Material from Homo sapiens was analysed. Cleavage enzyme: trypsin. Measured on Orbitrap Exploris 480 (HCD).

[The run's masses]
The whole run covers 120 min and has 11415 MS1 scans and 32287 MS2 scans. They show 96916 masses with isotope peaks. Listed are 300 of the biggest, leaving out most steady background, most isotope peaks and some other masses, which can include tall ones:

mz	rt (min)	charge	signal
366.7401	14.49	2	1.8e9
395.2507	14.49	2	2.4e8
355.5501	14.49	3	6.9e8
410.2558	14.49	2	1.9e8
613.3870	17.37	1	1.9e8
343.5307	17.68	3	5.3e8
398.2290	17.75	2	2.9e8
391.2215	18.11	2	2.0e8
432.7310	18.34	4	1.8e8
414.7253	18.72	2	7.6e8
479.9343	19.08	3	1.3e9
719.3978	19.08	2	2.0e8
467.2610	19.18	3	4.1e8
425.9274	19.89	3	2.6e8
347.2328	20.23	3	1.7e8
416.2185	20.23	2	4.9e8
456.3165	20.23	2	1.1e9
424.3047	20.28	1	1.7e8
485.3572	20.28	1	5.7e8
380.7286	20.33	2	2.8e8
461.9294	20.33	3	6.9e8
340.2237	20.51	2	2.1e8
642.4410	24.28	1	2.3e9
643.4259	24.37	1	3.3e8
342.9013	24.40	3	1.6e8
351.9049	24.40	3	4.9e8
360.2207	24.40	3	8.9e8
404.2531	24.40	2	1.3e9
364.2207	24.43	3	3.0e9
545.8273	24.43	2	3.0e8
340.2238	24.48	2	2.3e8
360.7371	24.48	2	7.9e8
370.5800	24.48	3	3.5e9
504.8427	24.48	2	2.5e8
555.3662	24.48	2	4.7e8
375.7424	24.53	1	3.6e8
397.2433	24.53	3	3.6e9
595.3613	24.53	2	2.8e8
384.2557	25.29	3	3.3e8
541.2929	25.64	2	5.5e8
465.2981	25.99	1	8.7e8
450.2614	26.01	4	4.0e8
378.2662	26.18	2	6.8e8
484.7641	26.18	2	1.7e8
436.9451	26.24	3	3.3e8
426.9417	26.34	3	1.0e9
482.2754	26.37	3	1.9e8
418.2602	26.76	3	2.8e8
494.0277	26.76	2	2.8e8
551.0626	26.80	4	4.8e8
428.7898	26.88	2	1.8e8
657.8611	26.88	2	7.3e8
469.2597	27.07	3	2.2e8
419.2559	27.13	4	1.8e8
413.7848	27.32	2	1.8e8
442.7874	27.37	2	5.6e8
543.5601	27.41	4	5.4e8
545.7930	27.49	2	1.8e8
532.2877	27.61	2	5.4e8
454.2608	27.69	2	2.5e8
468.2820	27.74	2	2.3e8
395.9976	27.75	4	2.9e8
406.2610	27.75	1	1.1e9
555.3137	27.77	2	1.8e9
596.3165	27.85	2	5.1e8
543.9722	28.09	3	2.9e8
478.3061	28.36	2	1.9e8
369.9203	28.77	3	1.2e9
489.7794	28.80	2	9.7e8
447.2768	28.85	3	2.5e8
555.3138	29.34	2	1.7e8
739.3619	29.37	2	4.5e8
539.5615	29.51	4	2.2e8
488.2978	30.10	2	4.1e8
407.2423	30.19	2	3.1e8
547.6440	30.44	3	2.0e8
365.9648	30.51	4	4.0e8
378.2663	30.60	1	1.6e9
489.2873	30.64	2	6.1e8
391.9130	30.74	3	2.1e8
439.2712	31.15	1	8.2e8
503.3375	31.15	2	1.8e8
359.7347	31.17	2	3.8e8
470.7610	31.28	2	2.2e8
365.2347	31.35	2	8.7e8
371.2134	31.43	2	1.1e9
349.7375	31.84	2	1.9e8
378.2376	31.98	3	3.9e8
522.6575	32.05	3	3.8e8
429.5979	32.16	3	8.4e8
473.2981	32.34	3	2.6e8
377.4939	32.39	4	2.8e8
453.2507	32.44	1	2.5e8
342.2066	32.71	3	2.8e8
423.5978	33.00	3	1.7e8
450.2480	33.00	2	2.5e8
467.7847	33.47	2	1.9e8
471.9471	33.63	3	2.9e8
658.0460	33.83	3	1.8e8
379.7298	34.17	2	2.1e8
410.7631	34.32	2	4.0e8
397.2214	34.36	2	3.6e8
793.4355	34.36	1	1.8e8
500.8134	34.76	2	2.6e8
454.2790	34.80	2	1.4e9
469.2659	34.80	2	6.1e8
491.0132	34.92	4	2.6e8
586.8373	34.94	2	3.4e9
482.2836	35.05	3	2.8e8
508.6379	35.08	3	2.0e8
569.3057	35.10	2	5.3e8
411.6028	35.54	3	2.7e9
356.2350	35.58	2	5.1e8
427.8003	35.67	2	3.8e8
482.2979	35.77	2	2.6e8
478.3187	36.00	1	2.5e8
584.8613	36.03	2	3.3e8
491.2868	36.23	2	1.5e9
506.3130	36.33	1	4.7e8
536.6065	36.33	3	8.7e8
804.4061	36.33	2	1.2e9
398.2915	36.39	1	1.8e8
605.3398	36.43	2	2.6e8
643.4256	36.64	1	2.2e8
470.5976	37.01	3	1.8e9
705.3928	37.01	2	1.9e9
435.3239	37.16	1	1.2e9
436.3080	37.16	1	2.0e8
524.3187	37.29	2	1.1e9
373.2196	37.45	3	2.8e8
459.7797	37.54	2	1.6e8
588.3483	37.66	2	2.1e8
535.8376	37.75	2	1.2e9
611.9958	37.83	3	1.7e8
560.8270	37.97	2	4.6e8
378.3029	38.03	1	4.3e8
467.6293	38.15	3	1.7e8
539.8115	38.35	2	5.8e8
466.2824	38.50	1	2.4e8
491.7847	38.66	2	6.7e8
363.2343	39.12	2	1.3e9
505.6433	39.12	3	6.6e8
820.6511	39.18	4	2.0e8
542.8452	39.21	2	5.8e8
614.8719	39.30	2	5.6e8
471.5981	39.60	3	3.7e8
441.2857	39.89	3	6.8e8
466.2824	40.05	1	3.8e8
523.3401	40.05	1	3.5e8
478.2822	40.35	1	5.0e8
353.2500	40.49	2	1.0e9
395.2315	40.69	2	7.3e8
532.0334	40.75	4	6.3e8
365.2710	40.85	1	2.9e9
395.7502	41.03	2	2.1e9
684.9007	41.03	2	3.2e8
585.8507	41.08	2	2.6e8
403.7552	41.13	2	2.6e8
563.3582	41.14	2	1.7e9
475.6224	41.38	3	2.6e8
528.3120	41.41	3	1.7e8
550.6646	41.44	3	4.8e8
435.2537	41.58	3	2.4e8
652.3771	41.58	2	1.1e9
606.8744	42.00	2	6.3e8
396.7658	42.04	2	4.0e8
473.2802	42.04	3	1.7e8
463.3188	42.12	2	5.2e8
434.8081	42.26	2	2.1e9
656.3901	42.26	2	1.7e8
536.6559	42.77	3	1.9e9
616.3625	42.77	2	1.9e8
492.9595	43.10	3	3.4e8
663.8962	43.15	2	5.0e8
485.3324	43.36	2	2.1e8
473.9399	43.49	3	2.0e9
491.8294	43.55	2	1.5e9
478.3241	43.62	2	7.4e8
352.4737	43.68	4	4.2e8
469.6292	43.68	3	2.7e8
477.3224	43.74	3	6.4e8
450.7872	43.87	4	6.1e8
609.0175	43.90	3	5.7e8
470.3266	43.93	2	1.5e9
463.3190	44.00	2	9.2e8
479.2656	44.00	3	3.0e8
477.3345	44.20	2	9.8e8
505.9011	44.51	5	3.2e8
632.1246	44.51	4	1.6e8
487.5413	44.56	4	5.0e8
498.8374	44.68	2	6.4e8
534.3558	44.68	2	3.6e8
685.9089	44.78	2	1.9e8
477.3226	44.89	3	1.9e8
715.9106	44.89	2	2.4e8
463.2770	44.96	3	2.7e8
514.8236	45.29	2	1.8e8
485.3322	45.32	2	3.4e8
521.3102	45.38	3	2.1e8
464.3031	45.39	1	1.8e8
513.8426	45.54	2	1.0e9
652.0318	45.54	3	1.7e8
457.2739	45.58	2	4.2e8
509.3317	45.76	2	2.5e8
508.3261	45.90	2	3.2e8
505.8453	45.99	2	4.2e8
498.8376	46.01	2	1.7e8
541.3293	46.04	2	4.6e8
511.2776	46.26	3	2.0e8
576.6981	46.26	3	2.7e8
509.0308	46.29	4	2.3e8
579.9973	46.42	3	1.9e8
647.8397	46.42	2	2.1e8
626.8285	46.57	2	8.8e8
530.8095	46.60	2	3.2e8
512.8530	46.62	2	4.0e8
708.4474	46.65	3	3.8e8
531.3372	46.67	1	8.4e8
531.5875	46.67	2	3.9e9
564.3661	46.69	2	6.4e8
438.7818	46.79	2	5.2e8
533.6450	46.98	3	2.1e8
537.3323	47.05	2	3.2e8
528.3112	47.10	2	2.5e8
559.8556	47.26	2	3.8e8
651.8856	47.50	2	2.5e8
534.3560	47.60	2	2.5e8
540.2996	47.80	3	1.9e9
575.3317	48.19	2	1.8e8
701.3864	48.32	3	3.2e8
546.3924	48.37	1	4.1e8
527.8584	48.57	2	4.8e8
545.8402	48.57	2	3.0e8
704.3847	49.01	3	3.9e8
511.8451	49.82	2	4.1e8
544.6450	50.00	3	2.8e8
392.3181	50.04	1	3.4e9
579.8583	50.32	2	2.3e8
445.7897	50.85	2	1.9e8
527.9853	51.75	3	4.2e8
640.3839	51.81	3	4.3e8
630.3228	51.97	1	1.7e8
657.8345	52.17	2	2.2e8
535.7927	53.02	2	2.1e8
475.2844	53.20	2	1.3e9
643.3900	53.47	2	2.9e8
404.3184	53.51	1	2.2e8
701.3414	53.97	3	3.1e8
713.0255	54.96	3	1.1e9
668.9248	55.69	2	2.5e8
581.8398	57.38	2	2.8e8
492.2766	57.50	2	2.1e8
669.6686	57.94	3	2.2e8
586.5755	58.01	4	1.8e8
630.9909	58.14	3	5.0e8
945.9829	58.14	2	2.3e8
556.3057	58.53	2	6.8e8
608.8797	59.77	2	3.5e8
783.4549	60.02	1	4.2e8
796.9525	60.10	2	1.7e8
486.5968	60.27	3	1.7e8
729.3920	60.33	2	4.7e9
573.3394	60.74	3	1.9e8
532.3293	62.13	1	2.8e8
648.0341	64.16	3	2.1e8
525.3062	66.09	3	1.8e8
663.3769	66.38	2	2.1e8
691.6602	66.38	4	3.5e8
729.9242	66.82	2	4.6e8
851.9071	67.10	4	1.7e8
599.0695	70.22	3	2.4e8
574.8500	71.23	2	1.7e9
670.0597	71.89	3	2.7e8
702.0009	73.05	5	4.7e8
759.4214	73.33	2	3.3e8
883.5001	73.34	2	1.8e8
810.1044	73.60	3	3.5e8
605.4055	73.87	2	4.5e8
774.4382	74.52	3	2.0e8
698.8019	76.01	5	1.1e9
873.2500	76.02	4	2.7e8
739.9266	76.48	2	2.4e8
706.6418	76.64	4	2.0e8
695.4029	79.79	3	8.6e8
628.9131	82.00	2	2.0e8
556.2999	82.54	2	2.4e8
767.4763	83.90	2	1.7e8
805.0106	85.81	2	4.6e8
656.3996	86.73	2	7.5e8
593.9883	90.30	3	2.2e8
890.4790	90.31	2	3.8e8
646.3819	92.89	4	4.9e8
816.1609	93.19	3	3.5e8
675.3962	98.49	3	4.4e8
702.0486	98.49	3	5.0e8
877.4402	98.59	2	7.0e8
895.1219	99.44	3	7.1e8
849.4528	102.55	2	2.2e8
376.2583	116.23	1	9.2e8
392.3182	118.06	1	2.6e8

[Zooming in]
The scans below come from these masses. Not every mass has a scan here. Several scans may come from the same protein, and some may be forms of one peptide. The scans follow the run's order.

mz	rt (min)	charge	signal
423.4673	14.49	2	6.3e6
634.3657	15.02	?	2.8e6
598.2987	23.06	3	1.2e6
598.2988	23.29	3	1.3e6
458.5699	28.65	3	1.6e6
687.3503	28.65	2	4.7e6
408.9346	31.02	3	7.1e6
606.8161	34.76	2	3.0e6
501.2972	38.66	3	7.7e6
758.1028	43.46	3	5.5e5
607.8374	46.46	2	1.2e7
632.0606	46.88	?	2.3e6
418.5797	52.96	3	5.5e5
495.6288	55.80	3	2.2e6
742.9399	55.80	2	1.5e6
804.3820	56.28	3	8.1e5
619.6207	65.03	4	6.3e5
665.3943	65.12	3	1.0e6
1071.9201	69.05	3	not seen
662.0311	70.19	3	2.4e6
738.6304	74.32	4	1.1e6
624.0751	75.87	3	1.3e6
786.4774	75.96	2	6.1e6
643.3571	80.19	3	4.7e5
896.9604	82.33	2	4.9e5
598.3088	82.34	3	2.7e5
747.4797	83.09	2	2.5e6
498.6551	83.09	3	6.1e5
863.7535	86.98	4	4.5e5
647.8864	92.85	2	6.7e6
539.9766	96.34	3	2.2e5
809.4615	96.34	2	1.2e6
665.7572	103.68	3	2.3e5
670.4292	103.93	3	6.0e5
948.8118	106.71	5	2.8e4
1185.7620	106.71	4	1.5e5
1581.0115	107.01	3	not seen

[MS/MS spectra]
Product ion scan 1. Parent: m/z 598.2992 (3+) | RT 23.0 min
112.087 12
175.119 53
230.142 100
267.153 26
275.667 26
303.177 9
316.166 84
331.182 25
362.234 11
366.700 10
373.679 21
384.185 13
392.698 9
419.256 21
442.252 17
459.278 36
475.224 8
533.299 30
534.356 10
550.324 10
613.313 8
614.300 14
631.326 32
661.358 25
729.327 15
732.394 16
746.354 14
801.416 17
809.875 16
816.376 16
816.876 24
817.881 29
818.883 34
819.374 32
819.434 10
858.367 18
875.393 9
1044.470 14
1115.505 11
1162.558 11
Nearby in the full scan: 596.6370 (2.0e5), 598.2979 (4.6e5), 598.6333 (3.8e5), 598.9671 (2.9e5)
Peptide candidates:
* [TMTpro]-GGNQASVEN[Deamidated]GN[Deamidated]AGRR	0.99
Assignments:
imm(R-17)	112.09
y(1)	175.12
y(4)^2+	230.14
y(6)^2+	316.17
b(1)	362.23
y(7)^2+	373.68
b(2)	419.26
y(4)-17	442.25
y(4)	459.28
b(3)	533.30
y(6)-17	614.30
y(6)	631.33
b(4)	661.36
y(7)-17	729.33
b(5)	732.39
y(7)	746.35
b(6)-18	801.42
b(6)	819.43
y(8)-17	858.37
y(8)	875.39
y(10)-17	1044.47
y(11)-17	1115.51
b(9)	1162.56

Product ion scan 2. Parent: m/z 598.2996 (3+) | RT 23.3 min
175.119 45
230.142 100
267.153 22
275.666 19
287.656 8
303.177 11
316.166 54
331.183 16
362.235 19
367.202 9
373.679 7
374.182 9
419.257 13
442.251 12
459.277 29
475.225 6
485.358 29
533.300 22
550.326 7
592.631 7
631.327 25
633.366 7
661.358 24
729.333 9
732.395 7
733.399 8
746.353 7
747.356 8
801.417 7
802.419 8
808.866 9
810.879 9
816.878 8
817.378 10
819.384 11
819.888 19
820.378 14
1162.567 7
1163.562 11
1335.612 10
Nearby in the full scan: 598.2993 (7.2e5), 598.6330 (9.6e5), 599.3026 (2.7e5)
Same precursor as scan 1 and at about the same time. The peaks in common include that scan's b(9), y(1), y(4), y(4)^2+, y(6), y(6)^2+, y(7) and y(7)^2+.
Peptide candidates:
* [TMTpro]-GGNQASVEN[Deamidated]GN[Deamidated]AGRR	0.99
Assignments:
y(1)	175.12
y(4)^2+	230.14
y(5)^2+	287.66
y(6)^2+	316.17
b(1)	362.24
y(7)^2+	373.68
b(2)	419.26
y(4)-17	442.25
y(4)	459.28
b(3)	533.30
y(6)	631.33
a(4)	633.37
b(4)	661.36
y(7)-17	729.33
b(5)	732.40
y(7)	746.35
b(6)-18	801.42
b(9)	1162.57

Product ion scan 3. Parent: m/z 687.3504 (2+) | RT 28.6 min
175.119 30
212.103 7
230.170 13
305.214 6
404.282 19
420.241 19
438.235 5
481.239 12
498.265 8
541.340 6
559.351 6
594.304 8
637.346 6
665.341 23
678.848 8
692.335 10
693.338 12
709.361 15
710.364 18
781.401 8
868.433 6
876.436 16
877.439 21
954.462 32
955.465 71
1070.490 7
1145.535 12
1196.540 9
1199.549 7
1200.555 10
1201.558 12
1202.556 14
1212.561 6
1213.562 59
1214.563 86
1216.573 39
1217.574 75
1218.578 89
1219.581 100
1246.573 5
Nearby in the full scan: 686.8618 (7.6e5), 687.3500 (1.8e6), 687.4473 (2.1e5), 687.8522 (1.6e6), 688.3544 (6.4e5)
Peptide candidates:
* [TMTpro]-DSSAPGGPPER	0.99
Assignments:
y(1)	175.12
internal-PGG	212.10
tag ion	305.21
b(1)	420.24
y(4)-17	481.24
y(4)	498.27
b(3)	594.30
a(4)	637.35
b(4)	665.34
y(7)-17	692.34
y(7)	709.36
b(7)	876.44
y(10)	954.46

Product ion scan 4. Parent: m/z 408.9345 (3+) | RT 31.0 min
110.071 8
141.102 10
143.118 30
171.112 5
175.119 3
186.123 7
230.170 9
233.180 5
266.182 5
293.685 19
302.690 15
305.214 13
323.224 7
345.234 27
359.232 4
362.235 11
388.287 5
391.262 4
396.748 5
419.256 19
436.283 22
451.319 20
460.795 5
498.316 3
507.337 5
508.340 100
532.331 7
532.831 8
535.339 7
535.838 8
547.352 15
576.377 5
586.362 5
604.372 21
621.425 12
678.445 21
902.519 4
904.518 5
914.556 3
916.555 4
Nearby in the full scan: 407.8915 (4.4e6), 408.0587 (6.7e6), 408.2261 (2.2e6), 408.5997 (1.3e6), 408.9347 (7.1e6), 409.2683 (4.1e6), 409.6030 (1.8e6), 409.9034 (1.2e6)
Peptide candidates:
* GGK[TMTpro]GLGK[TMTpro]	0.95
Assignments:
internal-GL-28	143.12
internal-GL	171.11
b(4)-18^2+	293.69
b(4)^2+	302.69
tag ion	305.21
b(5)^2+	359.23
y(1)	451.32
y(2)	508.34
b(3)	547.35
a(4)	576.38
b(4)-18	586.36
b(4)	604.37
y(3)	621.43
y(4)	678.45

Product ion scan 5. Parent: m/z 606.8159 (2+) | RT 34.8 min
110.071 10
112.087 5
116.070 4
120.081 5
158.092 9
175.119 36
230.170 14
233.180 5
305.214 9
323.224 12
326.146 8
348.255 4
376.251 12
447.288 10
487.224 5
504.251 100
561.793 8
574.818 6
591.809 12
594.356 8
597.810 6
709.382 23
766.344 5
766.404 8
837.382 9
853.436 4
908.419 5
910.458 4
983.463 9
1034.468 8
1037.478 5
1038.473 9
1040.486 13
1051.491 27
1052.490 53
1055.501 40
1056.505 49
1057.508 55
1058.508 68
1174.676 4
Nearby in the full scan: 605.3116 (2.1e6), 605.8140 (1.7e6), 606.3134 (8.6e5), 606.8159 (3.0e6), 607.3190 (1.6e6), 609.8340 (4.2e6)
Peptide candidates:
* [TMTpro]-AAFDGSGQR	0.99
Assignments:
imm(R-17)	112.09
imm(F)	120.08
y(1)-17	158.09
y(1)	175.12
tag ion	305.21
a(1)	348.26
b(1)	376.25
b(2)	447.29
y(5)-17	487.22
y(5)	504.25
b(3)	594.36
p-18^2+	597.81
b(4)	709.38
y(7)	766.34
b(5)	766.40
y(8)	837.38
b(6)	853.44
b(7)	910.46

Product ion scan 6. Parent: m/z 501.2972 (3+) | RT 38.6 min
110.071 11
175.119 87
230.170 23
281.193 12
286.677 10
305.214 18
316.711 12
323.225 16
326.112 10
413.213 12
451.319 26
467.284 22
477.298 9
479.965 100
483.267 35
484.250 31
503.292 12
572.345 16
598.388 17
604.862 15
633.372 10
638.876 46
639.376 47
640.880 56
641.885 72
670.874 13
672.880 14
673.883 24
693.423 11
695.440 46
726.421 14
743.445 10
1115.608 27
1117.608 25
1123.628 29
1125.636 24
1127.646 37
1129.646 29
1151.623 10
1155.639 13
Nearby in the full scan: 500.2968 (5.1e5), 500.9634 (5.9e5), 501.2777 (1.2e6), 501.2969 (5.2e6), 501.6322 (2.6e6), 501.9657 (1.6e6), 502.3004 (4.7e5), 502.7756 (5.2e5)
Peptide candidates:
* [TMTpro]-RQAM[Oxidation]PFK[TMTpro]	0.90
Assignments:
b(2)-17^2+	286.68
tag ion	305.21
y(1)	451.32
p-64^3+	479.97
b(2)-17	572.35
y(2)	598.39
y(3)	695.44
b(4)-64	743.45

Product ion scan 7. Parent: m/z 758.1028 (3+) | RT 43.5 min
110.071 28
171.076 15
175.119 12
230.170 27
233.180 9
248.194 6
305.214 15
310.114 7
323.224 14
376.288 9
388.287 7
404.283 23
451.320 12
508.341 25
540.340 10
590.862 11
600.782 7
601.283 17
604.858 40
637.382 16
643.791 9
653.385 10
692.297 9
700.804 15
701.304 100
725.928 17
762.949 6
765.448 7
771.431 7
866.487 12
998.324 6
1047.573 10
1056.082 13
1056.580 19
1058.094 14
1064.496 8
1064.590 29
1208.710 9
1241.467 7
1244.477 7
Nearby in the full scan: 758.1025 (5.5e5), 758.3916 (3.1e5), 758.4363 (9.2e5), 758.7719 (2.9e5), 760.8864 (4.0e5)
Peptide candidates:
* [TMTpro]-VK[TMTpro]NEEPTTQEGK[TMTpro]	0.99
Assignments:
tag ion	305.21
a(1)	376.29
b(1)	404.28
y(1)	451.32
y(2)	508.34
b(4)^2+	540.34
b(5)^2+	604.86
y(3)	637.38
b(6)^2+	653.39
y(4)	765.45
y(5)	866.49
y(7)	1064.59
b(5)	1208.71

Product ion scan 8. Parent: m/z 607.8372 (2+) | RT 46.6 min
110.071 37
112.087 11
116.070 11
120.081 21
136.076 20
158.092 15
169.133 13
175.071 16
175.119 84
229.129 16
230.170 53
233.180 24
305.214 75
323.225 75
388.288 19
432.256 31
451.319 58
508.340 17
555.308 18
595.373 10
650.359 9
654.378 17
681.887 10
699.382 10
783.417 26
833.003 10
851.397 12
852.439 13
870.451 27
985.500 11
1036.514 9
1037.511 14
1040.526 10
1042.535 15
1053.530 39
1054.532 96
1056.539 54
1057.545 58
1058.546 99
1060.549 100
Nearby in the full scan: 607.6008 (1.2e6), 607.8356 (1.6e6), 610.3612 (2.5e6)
Peptide candidates:
* [TMTpro]-SYVESVAR	0.99
Assignments:
imm(R-17)	112.09
imm(Y)	136.08
y(1)-17	158.09
y(1)	175.12
y(2)-17	229.13
tag ion	305.21
y(4)	432.26
b(2)	555.31
b(3)	654.38
b(4)	783.42
b(5)-18	852.44
b(5)	870.45

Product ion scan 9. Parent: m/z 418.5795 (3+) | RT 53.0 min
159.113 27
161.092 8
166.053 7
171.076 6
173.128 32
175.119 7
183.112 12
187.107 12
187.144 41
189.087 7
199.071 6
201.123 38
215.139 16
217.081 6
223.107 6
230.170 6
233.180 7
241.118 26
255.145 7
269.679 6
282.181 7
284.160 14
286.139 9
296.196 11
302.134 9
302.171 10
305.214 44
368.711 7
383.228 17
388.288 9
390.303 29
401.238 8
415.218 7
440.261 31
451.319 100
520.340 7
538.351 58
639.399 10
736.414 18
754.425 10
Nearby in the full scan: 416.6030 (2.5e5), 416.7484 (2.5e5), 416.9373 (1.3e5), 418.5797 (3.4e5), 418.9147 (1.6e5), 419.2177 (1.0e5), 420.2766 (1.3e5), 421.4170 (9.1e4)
Peptide candidates:
* VTISVDTSK[TMTpro]	0.99
Assignments:
internal-SV-28	159.11
internal-TS-28	161.09
internal-TS-18	171.08
a(2)	173.13
b(2)-18	183.11
internal-SV	187.11
internal-TI-28	187.14
internal-TS	189.09
internal-DT-18	199.07
b(2)	201.12
internal-TI	215.14
internal-DT	217.08
y(2)^2+	269.68
internal-TIS-18	284.16
b(3)-18	296.20
internal-SVD	302.13
internal-TIS	302.17
tag ion	305.21
y(4)-18^2+	368.71
b(4)-18	383.23
b(4)	401.24
internal-ISVD	415.22
y(1)	451.32
y(2)-18	520.34
y(2)	538.35
y(3)	639.40
y(4)-18	736.41
y(4)	754.43

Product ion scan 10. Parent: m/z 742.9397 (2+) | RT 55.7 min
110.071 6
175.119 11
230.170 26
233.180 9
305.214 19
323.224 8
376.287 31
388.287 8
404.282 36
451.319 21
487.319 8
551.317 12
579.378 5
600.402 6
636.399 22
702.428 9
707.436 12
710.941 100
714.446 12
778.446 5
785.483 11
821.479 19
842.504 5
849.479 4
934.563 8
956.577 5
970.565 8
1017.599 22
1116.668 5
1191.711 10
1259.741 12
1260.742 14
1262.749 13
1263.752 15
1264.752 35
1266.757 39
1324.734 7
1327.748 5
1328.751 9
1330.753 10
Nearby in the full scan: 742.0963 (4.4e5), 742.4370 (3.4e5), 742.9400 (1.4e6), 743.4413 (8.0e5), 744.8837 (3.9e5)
Peptide candidates:
* [TMTpro]-VM[Oxidation]LNAGQK[TMTpro]	0.99
Assignments:
tag ion	305.21
a(1)	376.29
b(1)	404.28
y(1)	451.32
b(2)-64	487.32
b(2)	551.32
y(2)	579.38
b(3)-64	600.40
y(3)	636.40
y(4)	707.44
p-64^2+	710.94
b(4)-64	714.45
b(4)	778.45
b(5)-64	785.48
y(5)	821.48
b(6)-64	842.50
b(5)	849.48
y(6)	934.56
b(7)-64	970.57
y(7)-64	1017.60

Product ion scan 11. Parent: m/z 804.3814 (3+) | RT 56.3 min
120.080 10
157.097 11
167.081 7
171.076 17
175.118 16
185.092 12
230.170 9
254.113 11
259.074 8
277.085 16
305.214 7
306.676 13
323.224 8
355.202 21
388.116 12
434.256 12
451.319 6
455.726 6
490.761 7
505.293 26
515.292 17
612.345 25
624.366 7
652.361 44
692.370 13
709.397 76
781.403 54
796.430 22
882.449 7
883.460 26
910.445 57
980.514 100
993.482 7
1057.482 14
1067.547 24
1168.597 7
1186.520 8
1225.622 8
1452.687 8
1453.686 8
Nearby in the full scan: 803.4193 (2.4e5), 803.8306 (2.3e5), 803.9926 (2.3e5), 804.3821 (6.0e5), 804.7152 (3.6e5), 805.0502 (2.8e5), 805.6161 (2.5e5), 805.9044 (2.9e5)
Peptide candidates:
* [TMTpro]-EAFEEM[Oxidation]EGTSPSSPPPSGVR	0.99
Assignments:
imm(F)	120.08
internal-GV	157.10
internal-SP-18	167.08
y(1)	175.12
internal-SP	185.09
internal-EM[Oxidation]-18	259.07
internal-EM[Oxidation]	277.09
tag ion	305.21
y(6)^2+	306.68
y(7)^2+	355.20
b(1)	434.26
y(10)^2+	490.76
b(2)	505.29
y(5)	515.29
y(6)	612.35
a(3)	624.37
b(3)	652.36
y(7)-17	692.37
y(7)	709.40
b(4)	781.40
y(8)	796.43
a(5)	882.45
y(9)	883.46
b(5)	910.45
y(10)	980.51
b(6)-64	993.48
b(6)	1057.48
y(11)	1067.55
y(12)	1168.60
b(7)	1186.52
y(13)	1225.62

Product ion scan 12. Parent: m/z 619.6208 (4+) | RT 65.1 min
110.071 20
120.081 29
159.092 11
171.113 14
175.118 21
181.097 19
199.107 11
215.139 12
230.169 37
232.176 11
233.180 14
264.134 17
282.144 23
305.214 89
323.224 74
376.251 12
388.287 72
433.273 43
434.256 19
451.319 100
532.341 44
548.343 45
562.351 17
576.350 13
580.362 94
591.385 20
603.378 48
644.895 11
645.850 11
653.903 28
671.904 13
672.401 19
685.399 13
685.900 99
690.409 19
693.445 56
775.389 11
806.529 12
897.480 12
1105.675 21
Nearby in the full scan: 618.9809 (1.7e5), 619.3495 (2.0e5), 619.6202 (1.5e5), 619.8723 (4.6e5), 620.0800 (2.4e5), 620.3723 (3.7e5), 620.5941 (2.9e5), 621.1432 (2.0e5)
Peptide candidates:
* [TMTpro]-QVASM[Oxidation]TK[TMTpro]PTTIIEK[TMTpro]	0.99
Assignments:
internal-VA	171.11
internal-PT-18	181.10
internal-PT	199.11
internal-TI	215.14
tag ion	305.21
b(1)	433.27
y(1)	451.32
b(2)	532.34
y(2)-18	562.35
y(2)	580.36
b(3)	603.38
b(4)-18	672.40
b(7)^2+	685.90
b(4)	690.41
y(3)	693.45
y(4)	806.53
y(7)	1105.68

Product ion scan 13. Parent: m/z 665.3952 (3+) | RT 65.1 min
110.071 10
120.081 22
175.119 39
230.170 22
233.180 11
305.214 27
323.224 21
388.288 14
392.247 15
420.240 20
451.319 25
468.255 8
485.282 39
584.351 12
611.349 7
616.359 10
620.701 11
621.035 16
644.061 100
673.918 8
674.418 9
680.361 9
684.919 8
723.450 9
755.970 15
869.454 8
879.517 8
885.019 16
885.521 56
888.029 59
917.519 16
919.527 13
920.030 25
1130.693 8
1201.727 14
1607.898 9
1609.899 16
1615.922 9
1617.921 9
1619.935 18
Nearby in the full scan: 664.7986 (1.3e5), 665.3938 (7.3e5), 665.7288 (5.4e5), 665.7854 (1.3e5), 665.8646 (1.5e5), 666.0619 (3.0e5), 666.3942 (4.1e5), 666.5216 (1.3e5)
Peptide candidates:
* [TMTpro]-DM[Oxidation]LLANK[TMTpro]VPAAAR	0.99
Assignments:
y(1)	175.12
tag ion	305.21
a(1)	392.25
b(1)	420.24
y(5)-17	468.26
y(5)	485.28
y(6)	584.35
b(3)-64	616.36
p-64^3+	644.06
b(3)	680.36
y(8)	1130.69
y(9)	1201.73

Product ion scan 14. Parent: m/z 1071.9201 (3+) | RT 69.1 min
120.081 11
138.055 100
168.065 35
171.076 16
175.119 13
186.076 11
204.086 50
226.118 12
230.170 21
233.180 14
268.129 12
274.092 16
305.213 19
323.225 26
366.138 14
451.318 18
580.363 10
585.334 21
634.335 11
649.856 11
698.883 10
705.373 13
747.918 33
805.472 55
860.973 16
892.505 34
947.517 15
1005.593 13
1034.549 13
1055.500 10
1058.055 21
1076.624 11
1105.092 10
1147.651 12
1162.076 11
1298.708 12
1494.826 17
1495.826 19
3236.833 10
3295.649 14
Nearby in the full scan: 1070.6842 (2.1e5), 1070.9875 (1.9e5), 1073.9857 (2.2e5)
Peptide candidates:
* [TMTpro]-TDK[TMTpro]TDEPVPGASSATAALSPQEK[TMTpro] with an M+1 precursor	0.99
Assignments:
internal-PGA	226.12
tag ion	305.21
y(1)	451.32
y(2)	580.36
b(5)^2+	585.33
b(6)^2+	649.86
b(8)^2+	747.92
y(4)	805.47
y(5)	892.51
y(6)	1005.59
y(7)	1076.62
y(8)	1147.65
b(6)	1298.71
b(8)	1494.83
b(8) M+1	1495.83

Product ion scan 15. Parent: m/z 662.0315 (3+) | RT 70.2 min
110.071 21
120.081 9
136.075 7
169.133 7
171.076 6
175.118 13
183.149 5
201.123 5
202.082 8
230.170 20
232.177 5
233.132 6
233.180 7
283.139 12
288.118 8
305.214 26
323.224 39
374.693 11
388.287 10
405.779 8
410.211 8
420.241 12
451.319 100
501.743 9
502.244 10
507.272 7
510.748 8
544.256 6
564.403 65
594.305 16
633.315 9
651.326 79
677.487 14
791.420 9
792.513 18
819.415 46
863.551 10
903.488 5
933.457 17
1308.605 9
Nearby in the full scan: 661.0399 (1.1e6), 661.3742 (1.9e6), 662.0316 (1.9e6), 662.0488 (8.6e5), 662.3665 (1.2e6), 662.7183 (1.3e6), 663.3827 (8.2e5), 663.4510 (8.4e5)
Peptide candidates:
* [TMTpro]-DSSGPANSTADLLK[TMTpro]	0.99
Assignments:
internal-NS	202.08
internal-PAN	283.14
internal-TAD	288.12
tag ion	305.21
b(1)	420.24
y(1)	451.32
b(2)	507.27
y(2)	564.40
b(3)	594.31
b(4)-18	633.32
b(4)	651.33
y(3)	677.49
a(6)	791.42
y(4)	792.51
b(6)	819.42
y(5)	863.55
b(7)	933.46

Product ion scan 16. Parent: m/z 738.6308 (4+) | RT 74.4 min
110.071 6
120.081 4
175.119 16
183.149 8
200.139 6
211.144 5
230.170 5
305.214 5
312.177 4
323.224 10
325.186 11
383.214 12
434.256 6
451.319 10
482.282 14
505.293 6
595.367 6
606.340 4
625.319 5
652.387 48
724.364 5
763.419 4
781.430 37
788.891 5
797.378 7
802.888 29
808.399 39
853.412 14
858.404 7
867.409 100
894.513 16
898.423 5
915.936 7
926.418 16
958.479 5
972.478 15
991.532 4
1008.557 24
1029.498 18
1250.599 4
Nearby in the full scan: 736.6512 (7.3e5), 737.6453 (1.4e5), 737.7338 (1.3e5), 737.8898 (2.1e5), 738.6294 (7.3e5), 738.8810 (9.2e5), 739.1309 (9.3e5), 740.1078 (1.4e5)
Peptide candidates:
* [TMTpro]-EATSDPSRTPEEEPLNLEGLVAHR	0.99
Assignments:
imm(H)	110.07
y(1)	175.12
internal-PL-28	183.15
internal-PL	211.14
tag ion	305.21
y(2)	312.18
internal-PLN	325.19
y(3)	383.21
b(1)	434.26
y(4)	482.28
b(2)	505.29
y(5)	595.37
b(3)	606.34
b(9)^2+	625.32
y(6)	652.39
y(7)-18	763.42
y(7)	781.43
b(12)^2+	802.89
b(5)	808.40
b(13)-18^2+	858.40
b(13)^2+	867.41
y(8)	894.51
b(14)^2+	915.94
b(15)^2+	972.48
y(9)-17	991.53
y(9)	1008.56
b(16)^2+	1029.50

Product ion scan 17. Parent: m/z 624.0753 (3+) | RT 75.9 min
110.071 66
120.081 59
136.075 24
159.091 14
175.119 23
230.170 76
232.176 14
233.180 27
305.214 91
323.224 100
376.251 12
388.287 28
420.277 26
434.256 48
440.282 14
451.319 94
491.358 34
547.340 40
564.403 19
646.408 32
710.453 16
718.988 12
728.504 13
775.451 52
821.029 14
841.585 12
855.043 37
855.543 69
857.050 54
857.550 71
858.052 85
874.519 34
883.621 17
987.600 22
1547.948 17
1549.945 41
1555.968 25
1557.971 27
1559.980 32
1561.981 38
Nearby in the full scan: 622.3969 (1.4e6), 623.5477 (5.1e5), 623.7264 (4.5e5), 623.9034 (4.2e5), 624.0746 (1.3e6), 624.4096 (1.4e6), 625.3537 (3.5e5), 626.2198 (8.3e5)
Peptide candidates:
* [TMTpro]-ELVEVIK[TMTpro]K[TMTpro]	0.99
Assignments:
tag ion	305.21
b(1)	434.26
y(1)	451.32
b(2)	547.34
b(3)	646.41
b(7)^2+	710.45
y(7)^2+	718.99
b(4)	775.45
b(5)	874.52
y(2)	883.62
b(6)	987.60

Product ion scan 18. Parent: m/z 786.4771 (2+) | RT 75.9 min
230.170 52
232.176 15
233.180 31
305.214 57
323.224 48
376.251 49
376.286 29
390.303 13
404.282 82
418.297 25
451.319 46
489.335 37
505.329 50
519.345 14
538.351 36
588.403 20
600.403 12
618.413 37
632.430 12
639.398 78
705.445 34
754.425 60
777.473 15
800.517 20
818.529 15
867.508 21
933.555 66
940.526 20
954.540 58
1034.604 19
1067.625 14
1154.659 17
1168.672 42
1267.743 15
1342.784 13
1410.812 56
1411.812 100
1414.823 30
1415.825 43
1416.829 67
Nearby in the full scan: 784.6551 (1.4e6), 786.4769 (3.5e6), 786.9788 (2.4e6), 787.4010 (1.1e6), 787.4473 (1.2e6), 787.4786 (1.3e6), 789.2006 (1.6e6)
Peptide candidates: unknown

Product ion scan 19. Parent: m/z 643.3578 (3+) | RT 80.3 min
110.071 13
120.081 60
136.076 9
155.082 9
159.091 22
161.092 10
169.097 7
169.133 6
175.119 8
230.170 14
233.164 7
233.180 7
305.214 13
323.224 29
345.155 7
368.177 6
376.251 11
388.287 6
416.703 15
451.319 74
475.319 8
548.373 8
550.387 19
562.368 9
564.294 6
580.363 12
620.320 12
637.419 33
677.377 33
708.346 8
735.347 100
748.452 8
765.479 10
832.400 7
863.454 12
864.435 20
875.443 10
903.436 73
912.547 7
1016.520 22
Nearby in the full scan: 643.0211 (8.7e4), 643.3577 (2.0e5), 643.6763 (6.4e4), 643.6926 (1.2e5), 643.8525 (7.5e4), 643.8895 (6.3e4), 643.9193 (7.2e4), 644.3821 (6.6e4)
Peptide candidates:
* [TMTpro]-ADEDPALFQSVK[TMTpro]	0.99
Assignments:
imm(F)	120.08
internal-PA	169.10
tag ion	305.21
b(1)	376.25
y(1)	451.32
y(2)	550.39
b(3)	620.32
y(3)	637.42
b(4)	735.35
y(4)-17	748.45
y(4)	765.48
b(5)	832.40
a(6)	875.44
b(6)	903.44
y(5)	912.55
b(7)	1016.52

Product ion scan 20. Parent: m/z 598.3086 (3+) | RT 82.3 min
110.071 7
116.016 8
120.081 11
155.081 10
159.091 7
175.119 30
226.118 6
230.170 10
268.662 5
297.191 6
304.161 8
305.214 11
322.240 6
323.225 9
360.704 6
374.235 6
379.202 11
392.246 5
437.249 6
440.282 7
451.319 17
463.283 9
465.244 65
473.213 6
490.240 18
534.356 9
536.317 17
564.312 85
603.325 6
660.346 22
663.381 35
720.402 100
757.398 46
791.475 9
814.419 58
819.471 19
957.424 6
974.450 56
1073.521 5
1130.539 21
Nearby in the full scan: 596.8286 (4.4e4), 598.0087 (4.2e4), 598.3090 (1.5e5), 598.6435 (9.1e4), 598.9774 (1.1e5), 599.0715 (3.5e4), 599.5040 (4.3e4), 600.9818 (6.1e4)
Peptide candidates:
* [TMTpro]-C[Carbamidomethyl]VVGVC[Carbamidomethyl]GPGLWER	0.99
Assignments:
internal-GP	155.08
imm(W)	159.09
y(1)	175.12
y(2)	304.16
tag ion	305.21
y(6)^2+	379.20
a(1)	437.25
b(1)	465.24
y(3)-17	473.21
y(3)	490.24
a(2)	536.32
b(2)	564.31
y(4)	603.33
y(5)	660.35
b(3)	663.38
b(4)	720.40
y(6)	757.40
a(5)	791.48
y(7)	814.42
b(5)	819.47
y(8)-17	957.42
y(8)	974.45
y(9)	1073.52
y(10)	1130.54

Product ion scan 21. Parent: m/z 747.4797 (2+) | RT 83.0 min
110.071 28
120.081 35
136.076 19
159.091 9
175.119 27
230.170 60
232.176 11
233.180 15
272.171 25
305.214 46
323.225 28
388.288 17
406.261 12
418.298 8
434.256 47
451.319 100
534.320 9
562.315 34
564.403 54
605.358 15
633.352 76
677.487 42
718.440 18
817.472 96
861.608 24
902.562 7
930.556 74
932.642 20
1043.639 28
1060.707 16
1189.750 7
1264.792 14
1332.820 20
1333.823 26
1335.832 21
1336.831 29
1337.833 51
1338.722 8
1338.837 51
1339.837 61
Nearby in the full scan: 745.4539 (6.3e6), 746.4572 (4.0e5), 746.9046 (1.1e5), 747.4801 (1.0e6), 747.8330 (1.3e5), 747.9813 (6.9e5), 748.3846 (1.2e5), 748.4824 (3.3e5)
Peptide candidates:
* [TMTpro]-EQAIALLK[TMTpro]	0.98
Assignments:
tag ion	305.21
a(1)	406.26
b(1)	434.26
y(1)	451.32
a(2)	534.32
b(2)	562.32
y(2)	564.40
a(3)	605.36
b(3)	633.35
y(3)	677.49
b(5)	817.47
y(5)	861.61
a(6)	902.56
b(6)	930.56
y(6)	932.64
b(7)	1043.64
y(7)	1060.71

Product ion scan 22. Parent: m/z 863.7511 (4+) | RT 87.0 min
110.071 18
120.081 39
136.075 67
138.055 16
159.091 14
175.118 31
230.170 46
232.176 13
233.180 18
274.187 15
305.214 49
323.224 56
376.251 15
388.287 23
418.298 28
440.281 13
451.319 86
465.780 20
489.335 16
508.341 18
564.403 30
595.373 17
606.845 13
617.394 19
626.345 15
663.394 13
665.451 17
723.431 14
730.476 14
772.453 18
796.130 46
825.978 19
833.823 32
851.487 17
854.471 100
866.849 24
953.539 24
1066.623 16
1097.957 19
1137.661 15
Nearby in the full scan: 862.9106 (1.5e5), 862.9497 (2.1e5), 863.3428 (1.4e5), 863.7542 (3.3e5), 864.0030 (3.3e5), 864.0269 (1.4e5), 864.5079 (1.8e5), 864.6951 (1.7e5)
Peptide candidates:
* [TMTpro]-IGTSPVK[TMTpro]EDK[TMTpro]EAFAIVPVSPAEVR	0.90
Assignments:
imm(F)	120.08
y(1)	175.12
y(2)	274.19
tag ion	305.21
b(1)	418.30
b(4)	663.39
b(12)^3+	723.43
b(13)^3+	772.45
b(14)^3+	796.13
b(15)^3+	833.82
y(8)	854.47
b(16)^3+	866.85
y(9)	953.54
y(10)	1066.62
y(11)	1137.66

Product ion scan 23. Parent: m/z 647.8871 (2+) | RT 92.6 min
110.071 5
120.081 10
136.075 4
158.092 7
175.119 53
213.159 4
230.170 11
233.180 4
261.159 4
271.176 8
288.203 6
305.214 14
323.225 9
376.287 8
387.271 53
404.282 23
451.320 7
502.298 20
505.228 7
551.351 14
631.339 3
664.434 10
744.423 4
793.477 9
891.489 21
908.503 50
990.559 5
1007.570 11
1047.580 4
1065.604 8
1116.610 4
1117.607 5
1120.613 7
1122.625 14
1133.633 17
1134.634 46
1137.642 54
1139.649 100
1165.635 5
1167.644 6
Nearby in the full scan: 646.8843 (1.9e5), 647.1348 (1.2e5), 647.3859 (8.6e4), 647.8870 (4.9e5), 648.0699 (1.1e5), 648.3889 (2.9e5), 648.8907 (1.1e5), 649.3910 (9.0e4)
Peptide candidates:
* [TMTpro]-VFLEN[Deamidated]VIR	0.99
Assignments:
imm(F)	120.08
y(1)-17	158.09
y(1)	175.12
internal-VI	213.16
internal-FL	261.16
y(2)-17	271.18
y(2)	288.20
tag ion	305.21
a(1)	376.29
y(3)	387.27
b(1)	404.28
y(4)	502.30
internal-FLEN[Deamidated]	505.23
b(2)	551.35
y(5)	631.34
b(3)	664.43
y(6)	744.42
b(4)	793.48
y(7)	891.49
b(5)	908.50
b(6)	1007.57

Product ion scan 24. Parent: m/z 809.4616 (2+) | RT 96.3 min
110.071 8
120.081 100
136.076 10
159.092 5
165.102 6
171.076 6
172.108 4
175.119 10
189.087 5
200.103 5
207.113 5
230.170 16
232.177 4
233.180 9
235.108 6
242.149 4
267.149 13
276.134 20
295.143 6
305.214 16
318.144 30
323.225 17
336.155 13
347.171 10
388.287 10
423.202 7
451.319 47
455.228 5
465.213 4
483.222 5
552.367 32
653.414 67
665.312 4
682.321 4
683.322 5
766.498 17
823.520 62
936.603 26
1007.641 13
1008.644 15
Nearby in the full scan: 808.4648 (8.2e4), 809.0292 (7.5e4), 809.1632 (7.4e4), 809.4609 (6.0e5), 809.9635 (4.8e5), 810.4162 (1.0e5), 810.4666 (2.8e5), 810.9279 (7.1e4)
Peptide candidates:
* TSFFQALGITTK[TMTpro]	0.99
Assignments:
imm(F)	120.08
b(2)-18	171.08
internal-QA-28	172.11
b(2)	189.09
internal-QA	200.10
internal-SF-28	207.11
internal-SF	235.11
internal-ALG	242.15
internal-FF-28	267.15
internal-FQ	276.13
internal-FF	295.14
tag ion	305.21
b(3)-18	318.14
b(3)	336.16
internal-FQA	347.17
internal-FFQ	423.20
y(1)	451.32
a(4)	455.23
b(4)-18	465.21
b(4)	483.22
y(2)	552.37
y(3)	653.41
b(6)	682.32
y(4)	766.50
y(5)	823.52
y(6)	936.60
y(7)	1007.64
y(7) M+1	1008.64

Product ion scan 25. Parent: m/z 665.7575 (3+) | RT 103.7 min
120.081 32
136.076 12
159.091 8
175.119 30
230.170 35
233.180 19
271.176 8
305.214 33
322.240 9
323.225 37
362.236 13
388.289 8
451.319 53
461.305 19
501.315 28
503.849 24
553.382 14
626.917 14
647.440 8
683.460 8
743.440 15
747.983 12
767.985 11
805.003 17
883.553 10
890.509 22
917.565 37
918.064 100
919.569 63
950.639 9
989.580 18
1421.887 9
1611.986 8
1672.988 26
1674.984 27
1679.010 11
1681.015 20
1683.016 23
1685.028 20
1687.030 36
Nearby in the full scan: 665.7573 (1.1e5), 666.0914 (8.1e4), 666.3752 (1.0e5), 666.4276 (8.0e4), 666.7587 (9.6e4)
Peptide candidates:
* [TMTpro]-GVLK[TMTpro]VFLENVIR	0.99
Assignments:
imm(F)	120.08
y(1)	175.12
y(2)-17	271.18
tag ion	305.21
b(1)	362.24
b(2)	461.31
y(4)	501.32
b(4)^2+	503.85
b(5)^2+	553.38
b(6)^2+	626.92
b(7)^2+	683.46
y(6)	743.44
b(8)^2+	747.98
y(10)^2+	767.99
b(9)^2+	805.00
y(7)	890.51
y(8)	989.58
y(9)	1421.89

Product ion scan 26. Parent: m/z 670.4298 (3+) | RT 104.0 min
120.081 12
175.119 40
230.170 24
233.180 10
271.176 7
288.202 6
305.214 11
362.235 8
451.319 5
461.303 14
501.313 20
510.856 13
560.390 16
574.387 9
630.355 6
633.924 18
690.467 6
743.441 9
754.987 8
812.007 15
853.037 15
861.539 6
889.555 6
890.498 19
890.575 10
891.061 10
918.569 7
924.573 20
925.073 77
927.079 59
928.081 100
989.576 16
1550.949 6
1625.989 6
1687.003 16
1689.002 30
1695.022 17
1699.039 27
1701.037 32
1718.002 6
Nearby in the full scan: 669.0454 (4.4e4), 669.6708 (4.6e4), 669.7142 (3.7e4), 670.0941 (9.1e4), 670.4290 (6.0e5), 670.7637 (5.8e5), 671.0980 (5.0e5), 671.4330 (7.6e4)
Peptide candidates: unidentified

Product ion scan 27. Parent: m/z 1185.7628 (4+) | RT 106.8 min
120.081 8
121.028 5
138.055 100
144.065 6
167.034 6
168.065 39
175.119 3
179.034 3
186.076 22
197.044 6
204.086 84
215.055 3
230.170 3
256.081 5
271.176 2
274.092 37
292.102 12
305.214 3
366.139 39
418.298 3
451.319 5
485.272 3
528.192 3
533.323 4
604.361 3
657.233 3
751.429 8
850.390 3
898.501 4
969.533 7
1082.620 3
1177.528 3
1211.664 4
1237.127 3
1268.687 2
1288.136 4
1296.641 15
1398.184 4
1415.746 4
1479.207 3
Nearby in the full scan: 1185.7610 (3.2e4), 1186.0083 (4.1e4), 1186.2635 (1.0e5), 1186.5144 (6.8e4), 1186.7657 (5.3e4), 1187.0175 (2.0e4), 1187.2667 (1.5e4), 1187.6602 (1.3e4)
Peptide candidates:
* [TMTpro]-LDAFFALEGFPTEPNSSSR with an N-glycan of about 2351 Da, composition not settled	0.90
Assignments:
imm(F)	120.08
HexNAc fragment oxonium	138.06
HexNAc fragment oxonium	144.07
HexNAc-2H2O oxonium	168.07
y(1)	175.12
HexNAc-H2O oxonium	186.08
HexNAc oxonium	204.09
tag ion	305.21
HexHexNAc oxonium	366.14
b(1)	418.30
Hex2HexNAc oxonium	528.19
b(2)	533.32
b(3)	604.36
b(4)	751.43
b(5)	898.50
b(6)	969.53
b(7)	1082.62
b(8)	1211.66
b(9)	1268.69
Y1^2+	1296.64
Y2^2+	1398.18
b(10)	1415.75
Y3^2+	1479.21

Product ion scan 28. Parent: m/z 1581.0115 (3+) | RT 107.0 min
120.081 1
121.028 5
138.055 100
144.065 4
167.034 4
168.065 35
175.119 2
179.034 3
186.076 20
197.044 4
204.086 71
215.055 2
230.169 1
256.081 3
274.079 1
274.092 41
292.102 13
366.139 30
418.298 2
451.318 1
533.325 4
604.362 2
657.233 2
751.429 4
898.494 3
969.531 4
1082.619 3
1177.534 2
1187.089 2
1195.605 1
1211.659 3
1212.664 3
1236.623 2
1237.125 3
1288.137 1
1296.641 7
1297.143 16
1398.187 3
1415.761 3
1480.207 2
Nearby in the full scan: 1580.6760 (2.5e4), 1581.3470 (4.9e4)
Peptide candidates:
* [TMTpro]-LDAFFALEGFPTEPNSSSR carrying about 2352 Da of N-glycan of unsettled composition	0.90
Assignments:
imm(F)	120.08
HexNAc fragment oxonium	138.06
HexNAc fragment oxonium	144.07
HexNAc-2H2O oxonium	168.07
y(1)	175.12
HexNAc-H2O oxonium	186.08
HexNAc oxonium	204.09
NeuAc-H2O oxonium	274.09
NeuAc oxonium	292.10
HexHexNAc oxonium	366.14
b(1)	418.30
b(2)	533.33
b(3)	604.36
HexHexNAcNeuAc oxonium	657.23
b(4)	751.43
b(5)	898.49
b(6)	969.53
b(7)	1082.62
b(8)	1211.66
b(8) M+1	1212.66
Y1^2+	1296.64
Y1^2+ M+1	1297.14
Y2^2+	1398.19
b(10)	1415.76

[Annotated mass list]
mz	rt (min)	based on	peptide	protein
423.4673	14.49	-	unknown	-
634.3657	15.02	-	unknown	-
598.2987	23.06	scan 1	[TMTpro]-GGNQASVEN[Deamidated]GN[Deamidated]AGRR	SOD3
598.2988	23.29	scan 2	[TMTpro]-GGNQASVEN[Deamidated]GN[Deamidated]AGRR	SOD3
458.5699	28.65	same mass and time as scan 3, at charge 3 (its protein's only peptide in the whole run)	[TMTpro]-DSSAPGGPPER	LNPK (rests on one peptide)
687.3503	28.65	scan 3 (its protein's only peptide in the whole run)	[TMTpro]-DSSAPGGPPER	LNPK (rests on one peptide)
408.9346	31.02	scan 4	GGK[TMTpro]GLGK[TMTpro]	H4C1
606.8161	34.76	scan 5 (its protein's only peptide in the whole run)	[TMTpro]-AAFDGSGQR	ITGA10 (rests on one peptide)
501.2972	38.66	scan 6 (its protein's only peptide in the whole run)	[TMTpro]-RQAM[Oxidation]PFK[TMTpro]	RPL14 (rests on one peptide)
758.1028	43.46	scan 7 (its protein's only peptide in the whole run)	[TMTpro]-VK[TMTpro]NEEPTTQEGK[TMTpro]	SPECC1 (rests on one peptide)
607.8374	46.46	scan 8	[TMTpro]-SYVESVAR	TNS1
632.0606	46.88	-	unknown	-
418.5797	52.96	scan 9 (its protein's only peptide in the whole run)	VTISVDTSK[TMTpro]	IGHV4-31 (or a close relative) (rests on one peptide)
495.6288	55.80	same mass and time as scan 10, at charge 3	[TMTpro]-VM[Oxidation]LNAGQK[TMTpro]	TNS1
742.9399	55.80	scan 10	[TMTpro]-VM[Oxidation]LNAGQK[TMTpro]	TNS1
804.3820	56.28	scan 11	[TMTpro]-EAFEEM[Oxidation]EGTSPSSPPPSGVR	TNS1
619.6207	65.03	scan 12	[TMTpro]-QVASM[Oxidation]TK[TMTpro]PTTIIEK[TMTpro]	FABP3
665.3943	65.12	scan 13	[TMTpro]-DM[Oxidation]LLANK[TMTpro]VPAAAR	RPLP0P6 (or a close relative)
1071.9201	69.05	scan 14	[TMTpro]-TDK[TMTpro]TDEPVPGASSATAALSPQEK[TMTpro] with an M+1 precursor	TNS1
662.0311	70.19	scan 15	[TMTpro]-DSSGPANSTADLLK[TMTpro]	TNS1
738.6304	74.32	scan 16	[TMTpro]-EATSDPSRTPEEEPLNLEGLVAHR	TNS1
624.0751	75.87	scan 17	[TMTpro]-ELVEVIK[TMTpro]K[TMTpro]	ITPR1
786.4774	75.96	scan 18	unknown	-
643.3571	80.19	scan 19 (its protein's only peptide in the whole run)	[TMTpro]-ADEDPALFQSVK[TMTpro]	PITPNB (rests on one peptide)
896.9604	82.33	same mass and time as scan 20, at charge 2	[TMTpro]-C[Carbamidomethyl]VVGVC[Carbamidomethyl]GPGLWER	SOD3
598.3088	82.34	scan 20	[TMTpro]-C[Carbamidomethyl]VVGVC[Carbamidomethyl]GPGLWER	SOD3
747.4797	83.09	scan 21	[TMTpro]-EQAIALLK[TMTpro]	TNS1
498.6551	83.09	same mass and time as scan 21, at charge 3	[TMTpro]-EQAIALLK[TMTpro]	TNS1
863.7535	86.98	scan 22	[TMTpro]-IGTSPVK[TMTpro]EDK[TMTpro]EAFAIVPVSPAEVR	ITPR1
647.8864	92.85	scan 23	[TMTpro]-VFLEN[Deamidated]VIR	H4C1
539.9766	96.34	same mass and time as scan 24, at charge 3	TSFFQALGITTK[TMTpro]	RPLP0P6 (or a close relative)
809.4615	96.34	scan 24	TSFFQALGITTK[TMTpro]	RPLP0P6 (or a close relative)
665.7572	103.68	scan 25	[TMTpro]-GVLK[TMTpro]VFLENVIR	H4C1
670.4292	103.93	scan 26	unknown	-
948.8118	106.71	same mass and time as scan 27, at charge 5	[TMTpro]-LDAFFALEGFPTEPNSSSR, glycosylated (about 2351 Da of glycan, composition uncertain)	SOD3
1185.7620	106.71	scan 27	[TMTpro]-LDAFFALEGFPTEPNSSSR, glycosylated (about 2351 Da of glycan, composition uncertain)	SOD3
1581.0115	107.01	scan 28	[TMTpro]-LDAFFALEGFPTEPNSSSR with an N-glycan of about 2352 Da, composition not settled	SOD3

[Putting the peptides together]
- Scans 1, 2, 20, 27 and 28: 3 peptides of Extracellular superoxide dismutase [Cu-Zn] (SOD3, P08294). These scans cover residues 93-111, 190-204 and 208-220 of its 240 residues.
- Scans 4, 23 and 25: 3 peptides of Histone H4 (H4C1, P62805). These scans cover residues 7-13 and 57-68 of its 103 residues.
- Scans 8, 10, 11, 14, 15, 16 and 21: 7 peptides of Tensin-1 (TNS1, Q9HBL0). These scans cover residues 540-562, 977-1000, 1076-1095, 1128-1135, 1575-1582, 1685-1698 and 1831-1838 of its 1839 residues.
- Scans 13 and 24: 2 peptides of Putative ribosomal protein uL10-like (RPLP0P6, Q8NHW5). These scans cover residues 100-112 and 135-146 of its 317 residues. Each could also come from a close relative.
- Scans 17 and 22: 2 peptides of Inositol 1,4,5-trisphosphate-gated calcium channel ITPR1 (ITPR1, Q14643). These scans cover residues 418-441 and 2128-2135 of its 2758 residues.